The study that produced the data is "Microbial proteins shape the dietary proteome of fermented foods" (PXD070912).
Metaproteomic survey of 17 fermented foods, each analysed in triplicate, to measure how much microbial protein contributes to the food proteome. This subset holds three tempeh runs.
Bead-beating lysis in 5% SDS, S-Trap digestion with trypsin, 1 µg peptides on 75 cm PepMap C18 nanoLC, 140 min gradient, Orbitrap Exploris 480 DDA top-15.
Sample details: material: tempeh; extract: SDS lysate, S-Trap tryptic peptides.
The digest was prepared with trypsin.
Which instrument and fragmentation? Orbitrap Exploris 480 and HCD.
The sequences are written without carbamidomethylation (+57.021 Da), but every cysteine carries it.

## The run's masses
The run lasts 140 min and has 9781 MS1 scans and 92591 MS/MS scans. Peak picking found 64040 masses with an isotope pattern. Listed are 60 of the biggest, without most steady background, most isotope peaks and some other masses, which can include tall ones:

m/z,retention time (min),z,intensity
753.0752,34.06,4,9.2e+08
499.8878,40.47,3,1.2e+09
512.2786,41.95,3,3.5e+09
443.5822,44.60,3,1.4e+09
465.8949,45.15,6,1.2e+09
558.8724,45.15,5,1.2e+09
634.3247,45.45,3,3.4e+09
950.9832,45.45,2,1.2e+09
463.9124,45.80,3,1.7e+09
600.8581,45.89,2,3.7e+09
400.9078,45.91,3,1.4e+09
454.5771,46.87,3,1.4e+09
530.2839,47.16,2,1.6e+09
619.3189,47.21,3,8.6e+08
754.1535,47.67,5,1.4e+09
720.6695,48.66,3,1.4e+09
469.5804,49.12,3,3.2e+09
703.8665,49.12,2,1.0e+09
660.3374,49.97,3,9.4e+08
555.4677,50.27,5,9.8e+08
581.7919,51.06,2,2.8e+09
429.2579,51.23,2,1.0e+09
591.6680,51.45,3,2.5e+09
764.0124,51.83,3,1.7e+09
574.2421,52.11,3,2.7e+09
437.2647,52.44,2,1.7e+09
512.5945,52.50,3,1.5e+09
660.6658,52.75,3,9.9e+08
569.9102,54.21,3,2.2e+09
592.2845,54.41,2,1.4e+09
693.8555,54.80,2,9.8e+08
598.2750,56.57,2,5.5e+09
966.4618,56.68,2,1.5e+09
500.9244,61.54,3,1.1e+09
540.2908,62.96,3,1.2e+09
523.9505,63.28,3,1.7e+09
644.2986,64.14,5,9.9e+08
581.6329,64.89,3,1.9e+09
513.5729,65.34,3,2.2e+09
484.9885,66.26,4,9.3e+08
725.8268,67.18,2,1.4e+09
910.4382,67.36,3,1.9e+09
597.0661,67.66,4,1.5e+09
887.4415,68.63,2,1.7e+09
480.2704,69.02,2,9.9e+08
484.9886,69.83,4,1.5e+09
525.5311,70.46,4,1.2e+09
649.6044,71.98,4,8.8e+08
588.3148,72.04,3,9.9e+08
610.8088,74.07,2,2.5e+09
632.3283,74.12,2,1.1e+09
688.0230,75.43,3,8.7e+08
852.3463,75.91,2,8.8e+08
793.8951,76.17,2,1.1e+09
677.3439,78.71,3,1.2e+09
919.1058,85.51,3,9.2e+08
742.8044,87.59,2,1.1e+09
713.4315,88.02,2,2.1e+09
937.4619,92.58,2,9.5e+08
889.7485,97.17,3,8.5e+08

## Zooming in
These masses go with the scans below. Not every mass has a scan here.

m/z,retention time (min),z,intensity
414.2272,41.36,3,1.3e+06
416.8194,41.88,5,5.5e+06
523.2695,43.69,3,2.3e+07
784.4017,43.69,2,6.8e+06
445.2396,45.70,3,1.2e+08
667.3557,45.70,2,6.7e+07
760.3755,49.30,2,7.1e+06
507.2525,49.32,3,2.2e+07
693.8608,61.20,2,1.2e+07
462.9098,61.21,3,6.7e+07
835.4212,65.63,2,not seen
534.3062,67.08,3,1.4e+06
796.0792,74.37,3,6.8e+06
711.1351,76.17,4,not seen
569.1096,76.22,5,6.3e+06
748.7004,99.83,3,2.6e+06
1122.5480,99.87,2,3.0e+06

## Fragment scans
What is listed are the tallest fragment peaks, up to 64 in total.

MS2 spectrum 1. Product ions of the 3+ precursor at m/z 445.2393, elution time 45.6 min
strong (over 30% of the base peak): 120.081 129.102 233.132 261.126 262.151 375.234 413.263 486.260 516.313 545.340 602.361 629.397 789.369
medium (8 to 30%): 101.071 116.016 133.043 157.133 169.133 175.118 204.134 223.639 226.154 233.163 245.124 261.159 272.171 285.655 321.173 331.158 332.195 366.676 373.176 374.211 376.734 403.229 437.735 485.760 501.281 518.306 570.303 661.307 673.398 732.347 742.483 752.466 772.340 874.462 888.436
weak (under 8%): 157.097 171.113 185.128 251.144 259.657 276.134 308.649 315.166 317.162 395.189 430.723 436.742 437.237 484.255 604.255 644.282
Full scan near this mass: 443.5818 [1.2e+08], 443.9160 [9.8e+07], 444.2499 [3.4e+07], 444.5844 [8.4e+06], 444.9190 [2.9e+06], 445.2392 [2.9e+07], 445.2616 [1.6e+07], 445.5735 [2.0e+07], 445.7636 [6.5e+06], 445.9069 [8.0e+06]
Candidates:
* KPFQCAGVALSR (0.99)
Peak labels: 101.071 [imm(Q)], 120.081 [imm(F)], 129.102 [GV-CO internal], 133.043 [imm(C(cam))], 157.097 [GV internal], 157.133 [AL-CO internal], 171.113 [VA internal], 175.118 [y1], 185.128 [AL internal], 223.639 [y4^2+], 226.154 [b2], 245.124 [y2-NH3], 251.144 [b4^2+], 262.151 [y2], 276.134 [FQ internal], 331.158 [b5^2+], 366.676 [b6^2+], 375.234 [y3], 395.189 [b7^2+], 484.255 [b4-NH3], 501.281 [b4], 545.340 [y5], 602.361 [y6], 604.255 [PFQCA internal], 644.282 [b5-NH3], 661.307 [b5], 673.398 [y7], 732.347 [b6], 772.340 [b7-NH3], 789.369 [b7], 888.436 [b8]

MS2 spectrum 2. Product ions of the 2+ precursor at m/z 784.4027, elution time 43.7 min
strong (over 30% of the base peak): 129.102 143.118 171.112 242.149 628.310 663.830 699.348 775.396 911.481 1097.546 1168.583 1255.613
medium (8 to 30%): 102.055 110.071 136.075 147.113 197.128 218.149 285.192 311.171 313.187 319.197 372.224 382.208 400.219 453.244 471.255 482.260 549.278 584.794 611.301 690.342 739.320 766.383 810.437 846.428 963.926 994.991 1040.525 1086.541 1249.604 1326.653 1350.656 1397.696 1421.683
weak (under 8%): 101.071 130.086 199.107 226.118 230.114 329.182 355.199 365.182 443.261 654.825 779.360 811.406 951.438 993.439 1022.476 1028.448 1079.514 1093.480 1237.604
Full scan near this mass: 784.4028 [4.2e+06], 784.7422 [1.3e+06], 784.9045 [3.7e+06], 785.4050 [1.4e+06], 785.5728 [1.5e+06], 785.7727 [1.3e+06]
Candidates:
* GLAASAGETAKEYTAK (0.99)
Peak labels: 102.055 [imm(E)], 129.102 [y1-H2O], 130.086 [y1-NH3], 136.075 [imm(Y)], 143.118 [a2], 147.113 [y1], 171.112 [b2], 218.149 [y2], 230.114 [AAS internal], 242.149 [b3], 285.192 [a4], 311.171 [AKE-H2O internal], 313.187 [b4], 319.197 [y3], 329.182 [AKE internal], 372.224 [a5], 382.208 [b5-H2O], 400.219 [b5], 443.261 [a6], 453.244 [b6-H2O], 471.255 [b6], 482.260 [y4], 549.278 [y10^2+], 584.794 [y11^2+], 611.301 [y5], 628.310 [y12^2+], 654.825 [y13-H2O^2+], 663.830 [y13^2+], 690.342 [y14-H2O^2+], 699.348 [y14^2+], 775.396 [precursor-H2O^2+], 810.437 [y7], 911.481 [y8], 1040.525 [y9], 1086.541 [b12], 1097.546 [y10], 1168.583 [y11], 1237.604 [y12-H2O], 1249.604 [b13], 1255.613 [y12], 1326.653 [y13], 1350.656 [b14], 1397.696 [y14], 1421.683 [b15]

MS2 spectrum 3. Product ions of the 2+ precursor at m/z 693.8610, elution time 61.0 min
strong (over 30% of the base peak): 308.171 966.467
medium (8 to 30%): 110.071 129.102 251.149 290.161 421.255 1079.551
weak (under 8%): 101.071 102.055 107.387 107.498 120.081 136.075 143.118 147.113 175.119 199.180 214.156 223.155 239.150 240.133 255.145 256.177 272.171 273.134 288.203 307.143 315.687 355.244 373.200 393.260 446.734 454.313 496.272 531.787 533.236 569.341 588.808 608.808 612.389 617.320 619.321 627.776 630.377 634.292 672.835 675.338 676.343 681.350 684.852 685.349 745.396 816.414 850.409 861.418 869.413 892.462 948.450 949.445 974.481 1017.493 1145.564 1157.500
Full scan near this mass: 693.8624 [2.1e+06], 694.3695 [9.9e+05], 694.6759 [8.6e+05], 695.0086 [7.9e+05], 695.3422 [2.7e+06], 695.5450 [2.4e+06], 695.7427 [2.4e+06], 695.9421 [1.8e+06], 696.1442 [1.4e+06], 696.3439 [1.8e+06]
Candidates:
* GLHLPSYSPYPR (0.99)
Peak labels: 110.071 [imm(H)], 136.075 [imm(Y)], 143.118 [a2], 175.119 [y1], 223.155 [LH-CO internal], 251.149 [LH internal], 255.145 [y2-NH3], 272.171 [y2], 290.161 [b3-H2O], 308.171 [b3], 393.260 [a4], 421.255 [b4], 608.808 [y10^2+], 619.321 [y5], 684.852 [precursor-H2O^2+], 685.349 [precursor-NH3^2+], 869.413 [y7], 948.450 [y8-H2O], 949.445 [y8-NH3], 966.467 [y8], 1079.551 [y9]

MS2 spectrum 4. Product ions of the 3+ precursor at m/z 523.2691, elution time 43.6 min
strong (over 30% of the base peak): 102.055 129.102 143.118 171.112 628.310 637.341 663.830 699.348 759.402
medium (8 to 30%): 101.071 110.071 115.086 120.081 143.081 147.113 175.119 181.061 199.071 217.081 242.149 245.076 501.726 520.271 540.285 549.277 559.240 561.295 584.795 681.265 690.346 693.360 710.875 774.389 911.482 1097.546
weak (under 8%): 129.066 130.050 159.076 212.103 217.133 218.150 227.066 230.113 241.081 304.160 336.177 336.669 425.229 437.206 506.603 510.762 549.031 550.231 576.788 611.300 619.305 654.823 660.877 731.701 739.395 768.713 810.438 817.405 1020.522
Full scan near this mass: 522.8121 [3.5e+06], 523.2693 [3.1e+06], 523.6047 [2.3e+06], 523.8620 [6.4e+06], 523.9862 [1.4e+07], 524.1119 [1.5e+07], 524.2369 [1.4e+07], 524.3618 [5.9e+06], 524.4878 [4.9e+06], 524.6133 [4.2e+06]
The same neutral mass as scan 2, in a different charge state and at about the same time. Shared peaks include that scan's y7, y8, y10, y10^2+, y11^2+, y12^2+, y13^2+ and y14^2+.
Candidates:
* GLAASAGETAKEYTAK (0.99)
Peak labels: 101.071 [AG-CO internal], 102.055 [imm(E)], 115.086 [AA-CO internal], 129.066 [AG internal], 129.102 [y1-H2O], 143.081 [AA internal], 143.118 [a2], 147.113 [y1], 159.076 [AS internal], 171.112 [b2], 212.103 [AAS-H2O internal], 218.150 [y2], 230.113 [AAS internal], 242.149 [b3], 549.277 [y10^2+], 584.795 [y11^2+], 611.300 [y5], 619.305 [y12-H2O^2+], 628.310 [y12^2+], 654.823 [y13-H2O^2+], 663.830 [y13^2+], 690.346 [y14-H2O^2+], 699.348 [y14^2+], 739.395 [y6], 810.438 [y7], 911.482 [y8], 1097.546 [y10]

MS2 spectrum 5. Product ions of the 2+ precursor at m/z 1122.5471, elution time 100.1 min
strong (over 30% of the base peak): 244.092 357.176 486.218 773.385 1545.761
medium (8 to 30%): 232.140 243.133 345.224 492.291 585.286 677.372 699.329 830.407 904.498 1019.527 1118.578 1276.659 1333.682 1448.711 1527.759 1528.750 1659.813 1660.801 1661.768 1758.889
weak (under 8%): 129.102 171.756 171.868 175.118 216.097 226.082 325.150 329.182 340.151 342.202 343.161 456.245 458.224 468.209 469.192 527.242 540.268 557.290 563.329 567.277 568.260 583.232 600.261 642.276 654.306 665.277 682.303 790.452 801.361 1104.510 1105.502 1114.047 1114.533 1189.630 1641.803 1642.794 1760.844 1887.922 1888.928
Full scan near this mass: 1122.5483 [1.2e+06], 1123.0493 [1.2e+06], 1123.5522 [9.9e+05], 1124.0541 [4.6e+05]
Candidates:
* NELEVNPDGSAVDNLNAFLGR (0.99)
Peak labels: 175.118 [y1], 216.097 [a2], 226.082 [b2-H2O], 232.140 [y2], 243.133 [EL internal], 244.092 [b2], 325.150 [EVN-H2O internal], 329.182 [a3], 340.151 [b3-NH3], 342.202 [LEV internal], 343.161 [EVN internal], 345.224 [y3], 357.176 [b3], 456.245 [LEVN internal], 458.224 [a4], 468.209 [b4-H2O], 469.192 [b4-NH3], 486.218 [b4], 492.291 [y4], 527.242 [PDGSAV internal], 557.290 [a5], 563.329 [y5], 567.277 [b5-H2O], 568.260 [b5-NH3], 585.286 [b5], 677.372 [y6], 682.303 [b6-NH3], 699.329 [b6], 773.385 [y15^2+], 790.452 [y7], 830.407 [y16^2+], 904.498 [y8], 1019.527 [y9], 1189.630 [y11], 1276.659 [y12], 1333.682 [y13], 1448.711 [y14], 1527.759 [y15-H2O], 1528.750 [y15-H2O M+1], 1545.761 [y15], 1641.803 [y16-H2O], 1642.794 [y16-H2O M+1], 1659.813 [y16], 1758.889 [y17], 1887.922 [y18], 1888.928 [y18 M+1]

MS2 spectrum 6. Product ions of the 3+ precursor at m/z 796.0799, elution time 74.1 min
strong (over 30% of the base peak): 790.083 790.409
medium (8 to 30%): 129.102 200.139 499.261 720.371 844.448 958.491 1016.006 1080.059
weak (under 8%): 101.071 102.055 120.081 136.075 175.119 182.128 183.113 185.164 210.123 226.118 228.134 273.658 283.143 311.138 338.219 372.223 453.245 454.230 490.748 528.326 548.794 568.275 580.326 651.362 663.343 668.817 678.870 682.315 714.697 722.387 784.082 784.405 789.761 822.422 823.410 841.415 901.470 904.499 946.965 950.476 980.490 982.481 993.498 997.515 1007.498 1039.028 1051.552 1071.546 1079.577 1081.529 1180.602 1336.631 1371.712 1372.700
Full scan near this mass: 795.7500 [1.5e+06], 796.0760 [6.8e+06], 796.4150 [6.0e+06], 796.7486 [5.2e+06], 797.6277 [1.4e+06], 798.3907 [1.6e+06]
Candidates: no peptide assigned

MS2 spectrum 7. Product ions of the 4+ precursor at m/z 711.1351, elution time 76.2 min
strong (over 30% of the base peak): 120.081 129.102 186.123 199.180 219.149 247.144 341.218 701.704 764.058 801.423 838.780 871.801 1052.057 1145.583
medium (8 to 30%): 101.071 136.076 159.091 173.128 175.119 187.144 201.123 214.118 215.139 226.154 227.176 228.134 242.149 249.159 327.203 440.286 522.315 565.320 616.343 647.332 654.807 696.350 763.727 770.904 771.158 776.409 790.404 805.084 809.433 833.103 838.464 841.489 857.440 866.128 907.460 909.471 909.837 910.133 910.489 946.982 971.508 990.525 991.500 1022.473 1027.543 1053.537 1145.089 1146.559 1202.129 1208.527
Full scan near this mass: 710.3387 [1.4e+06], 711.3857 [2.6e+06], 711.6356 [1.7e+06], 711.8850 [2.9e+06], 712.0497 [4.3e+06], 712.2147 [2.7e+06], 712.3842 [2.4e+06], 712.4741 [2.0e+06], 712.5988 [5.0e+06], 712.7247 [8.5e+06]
Candidates:
* IINVIGEPIDAKGEINTEHYLPIHR (0.90)
Peak labels: 136.076 [imm(Y)], 175.119 [y1], 199.180 [a2], 227.176 [b2], 327.203 [INV internal], 341.218 [b3], 440.286 [b4], 522.315 [y4], 701.704 [y18^3+], 763.727 [y20^3+], 764.058 [y20^3+ M+1], 801.423 [y21^3+], 946.982 [y16^2+], 1052.057 [y18^2+], 1145.089 [y20^2+], 1145.583 [y20^2+ M+1]

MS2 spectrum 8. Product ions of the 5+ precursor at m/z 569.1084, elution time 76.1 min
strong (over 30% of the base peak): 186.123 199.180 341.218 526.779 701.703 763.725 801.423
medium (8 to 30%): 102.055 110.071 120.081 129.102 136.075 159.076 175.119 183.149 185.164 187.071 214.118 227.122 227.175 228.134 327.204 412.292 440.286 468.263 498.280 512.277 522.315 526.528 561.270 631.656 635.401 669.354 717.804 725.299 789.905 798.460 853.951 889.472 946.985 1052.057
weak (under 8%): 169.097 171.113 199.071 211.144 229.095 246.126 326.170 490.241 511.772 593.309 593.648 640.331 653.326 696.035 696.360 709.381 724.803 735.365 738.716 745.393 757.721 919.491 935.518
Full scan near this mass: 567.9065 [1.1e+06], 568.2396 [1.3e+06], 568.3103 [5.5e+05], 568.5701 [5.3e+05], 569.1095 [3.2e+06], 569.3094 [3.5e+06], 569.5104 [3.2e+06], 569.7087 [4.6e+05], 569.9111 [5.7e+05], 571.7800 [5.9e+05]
The same neutral mass as scan 7, at another charge and at about the same time. Shared peaks include scan 7's b4, y1, y4, y16^2+, y18^2+, y18^3+, y20^3+ and y21^3+.
Candidates:
* IINVIGEPIDAKGEINTEHYLPIHR (0.99)
Peak labels: 102.055 [imm(E)], 110.071 [imm(H)], 136.075 [imm(Y)], 159.076 [GE-CO internal], 171.113 [IG internal], 175.119 [y1], 183.149 [PI-CO internal], 186.123 [KG internal], 187.071 [GE internal], 199.180 [a2], 211.144 [PI internal], 214.118 [NV internal], 227.175 [b2], 228.134 [IN internal], 326.170 [PID internal], 327.204 [INV internal], 341.218 [b3], 412.292 [a4], 440.286 [b4], 468.263 [y7^2+], 522.315 [y4], 593.309 [y15^3+], 593.648 [y15^3+ M+1], 631.656 [y16^3+], 635.401 [y5], 640.331 [y10^2+], 669.354 [y17^3+], 701.703 [y18^3+], 763.725 [y20^3+], 789.905 [y13^2+], 798.460 [y6], 801.423 [y21^3+], 853.951 [y14^2+], 935.518 [y7], 946.985 [y16^2+], 1052.057 [y18^2+]

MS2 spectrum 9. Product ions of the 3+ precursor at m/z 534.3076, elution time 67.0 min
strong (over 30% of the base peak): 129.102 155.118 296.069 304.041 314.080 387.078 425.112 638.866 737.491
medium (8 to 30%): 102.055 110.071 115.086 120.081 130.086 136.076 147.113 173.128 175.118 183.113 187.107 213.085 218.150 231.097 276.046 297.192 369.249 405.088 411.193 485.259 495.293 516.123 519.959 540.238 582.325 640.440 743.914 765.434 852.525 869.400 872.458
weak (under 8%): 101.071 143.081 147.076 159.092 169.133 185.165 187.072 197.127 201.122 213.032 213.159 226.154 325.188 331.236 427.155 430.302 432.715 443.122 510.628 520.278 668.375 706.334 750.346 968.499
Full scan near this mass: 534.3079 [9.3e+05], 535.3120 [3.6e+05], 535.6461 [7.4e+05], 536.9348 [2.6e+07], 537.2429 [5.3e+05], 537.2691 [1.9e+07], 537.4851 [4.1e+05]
Candidates:
* AAS(-h2o)ILSSHDPPIVLAK (0.85)
* anything else (0.15)
Peak labels: 110.071 [imm(H)], 115.086 [a2], 129.102 [y1-H2O], 130.086 [y1-NH3], 143.081 [b2], 147.113 [y1], 201.122 [y2-NH3], 218.150 [y2], 297.192 [a4], 325.188 [b4], 331.236 [y3], 369.249 [y7^2+], 427.155 [SSHD internal], 430.302 [y4], 432.715 [b9^2+], 495.293 [y9^2+], 510.628 [y15^3+], 582.325 [y11^2+], 638.866 [y12^2+], 640.440 [y6], 737.491 [y7], 765.434 [y15^2+], 852.525 [y8]

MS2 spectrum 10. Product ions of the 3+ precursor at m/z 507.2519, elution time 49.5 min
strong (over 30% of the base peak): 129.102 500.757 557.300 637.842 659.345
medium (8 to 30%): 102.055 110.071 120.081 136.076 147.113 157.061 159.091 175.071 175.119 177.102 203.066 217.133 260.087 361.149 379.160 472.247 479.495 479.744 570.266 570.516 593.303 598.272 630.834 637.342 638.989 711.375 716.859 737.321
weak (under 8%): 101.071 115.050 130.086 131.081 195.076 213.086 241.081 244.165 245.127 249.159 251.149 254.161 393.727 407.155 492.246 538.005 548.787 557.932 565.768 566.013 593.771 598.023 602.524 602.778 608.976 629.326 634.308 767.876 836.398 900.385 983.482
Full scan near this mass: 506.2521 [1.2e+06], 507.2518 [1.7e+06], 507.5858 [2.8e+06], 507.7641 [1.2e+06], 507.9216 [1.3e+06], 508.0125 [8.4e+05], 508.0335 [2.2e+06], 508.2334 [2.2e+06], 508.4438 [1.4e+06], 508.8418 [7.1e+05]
Candidates:
* SDGFIGGQCRGPLR (0.99)
Peak labels: 101.071 [imm(Q)], 115.050 [GG internal], 120.081 [imm(F)], 175.071 [a2], 175.119 [y1], 203.066 [b2], 260.087 [b3], 379.160 [a4], 407.155 [b4], 472.247 [y8^2+], 492.246 [y9-NH3^2+], 500.757 [y9^2+], 548.787 [y10-NH3^2+], 557.300 [y10^2+], 630.834 [y11^2+], 659.345 [y12^2+], 716.859 [y13^2+], 983.482 [y9-NH3]

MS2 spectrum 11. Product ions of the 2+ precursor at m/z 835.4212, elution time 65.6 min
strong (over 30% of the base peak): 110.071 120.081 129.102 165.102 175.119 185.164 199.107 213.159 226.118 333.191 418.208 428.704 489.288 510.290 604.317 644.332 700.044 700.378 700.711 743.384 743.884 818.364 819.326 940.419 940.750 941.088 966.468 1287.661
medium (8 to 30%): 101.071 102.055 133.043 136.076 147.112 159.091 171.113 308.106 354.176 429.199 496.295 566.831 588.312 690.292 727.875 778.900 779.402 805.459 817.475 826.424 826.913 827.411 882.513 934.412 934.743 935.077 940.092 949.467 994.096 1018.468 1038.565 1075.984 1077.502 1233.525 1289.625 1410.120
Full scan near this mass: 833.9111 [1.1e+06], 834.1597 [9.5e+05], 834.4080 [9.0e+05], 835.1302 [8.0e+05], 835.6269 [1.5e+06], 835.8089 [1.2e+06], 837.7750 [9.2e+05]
Candidates:
* (ac)-AAPTPIQKTEEEWK (0.99)
Peak labels: 101.071 [imm(Q)], 102.055 [imm(E)], 129.102 [y1-H2O], 147.112 [y1], 159.091 [imm(W)], 333.191 [y2], 644.332 [y10^2+], 743.384 [y12^2+], 743.884 [y12^2+ M+1], 778.900 [y13^2+], 779.402 [y13^2+ M+1], 826.424 [precursor-H2O^2+], 826.913 [precursor-NH3^2+], 827.411 [precursor-NH3^2+ M+1], 949.467 [y7], 1287.661 [y10]

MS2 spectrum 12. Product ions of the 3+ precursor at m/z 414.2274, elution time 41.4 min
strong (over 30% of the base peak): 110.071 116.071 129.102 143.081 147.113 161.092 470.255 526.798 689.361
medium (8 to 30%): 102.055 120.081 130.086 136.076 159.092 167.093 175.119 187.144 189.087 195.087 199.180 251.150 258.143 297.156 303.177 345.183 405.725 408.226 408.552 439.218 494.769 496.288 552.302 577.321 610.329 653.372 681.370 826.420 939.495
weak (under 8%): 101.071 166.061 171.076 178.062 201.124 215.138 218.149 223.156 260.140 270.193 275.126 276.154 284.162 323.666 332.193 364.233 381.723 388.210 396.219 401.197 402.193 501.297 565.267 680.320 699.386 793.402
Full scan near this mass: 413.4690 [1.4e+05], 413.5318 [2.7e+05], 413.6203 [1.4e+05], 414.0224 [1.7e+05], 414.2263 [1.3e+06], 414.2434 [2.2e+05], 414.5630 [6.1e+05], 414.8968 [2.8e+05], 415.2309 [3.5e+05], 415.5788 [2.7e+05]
Candidates:
* STILHHLYEK (0.99)
Peak labels: 102.055 [imm(E)], 110.071 [imm(H)], 129.102 [y1-H2O], 130.086 [y1-NH3], 136.076 [imm(Y)], 147.113 [y1], 161.092 [a2], 171.076 [b2-H2O], 187.144 [TI-CO internal], 189.087 [b2], 215.138 [TI internal], 223.156 [LH-CO internal], 251.150 [LH internal], 258.143 [y2-H2O], 275.126 [HH internal], 276.154 [y2], 284.162 [b3-H2O], 364.233 [ILH internal], 388.210 [LHH internal], 408.226 [precursor-H2O^3+], 408.552 [precursor-NH3^3+], 439.218 [y3], 470.255 [y7^2+], 526.798 [y8^2+], 552.302 [y4], 577.321 [y9^2+], 826.420 [y6], 939.495 [y7]

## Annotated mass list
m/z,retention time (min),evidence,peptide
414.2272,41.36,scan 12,STILHHLYEK
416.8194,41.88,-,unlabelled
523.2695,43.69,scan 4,GLAASAGETAKEYTAK
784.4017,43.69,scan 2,GLAASAGETAKEYTAK
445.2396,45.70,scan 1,KPFQCAGVALSR
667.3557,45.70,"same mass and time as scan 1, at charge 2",KPFQCAGVALSR
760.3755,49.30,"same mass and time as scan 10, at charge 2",SDGFIGGQCRGPLR
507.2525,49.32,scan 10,SDGFIGGQCRGPLR
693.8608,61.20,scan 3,GLHLPSYSPYPR
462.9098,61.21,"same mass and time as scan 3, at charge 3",GLHLPSYSPYPR
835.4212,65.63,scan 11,(ac)-AAPTPIQKTEEEWK
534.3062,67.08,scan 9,AAS(-h2o)ILSSHDPPIVLAK
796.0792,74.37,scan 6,unlabelled
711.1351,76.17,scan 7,IINVIGEPIDAKGEINTEHYLPIHR
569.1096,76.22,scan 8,IINVIGEPIDAKGEINTEHYLPIHR
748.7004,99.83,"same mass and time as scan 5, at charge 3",NELEVNPDGSAVDNLNAFLGR
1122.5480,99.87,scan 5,NELEVNPDGSAVDNLNAFLGR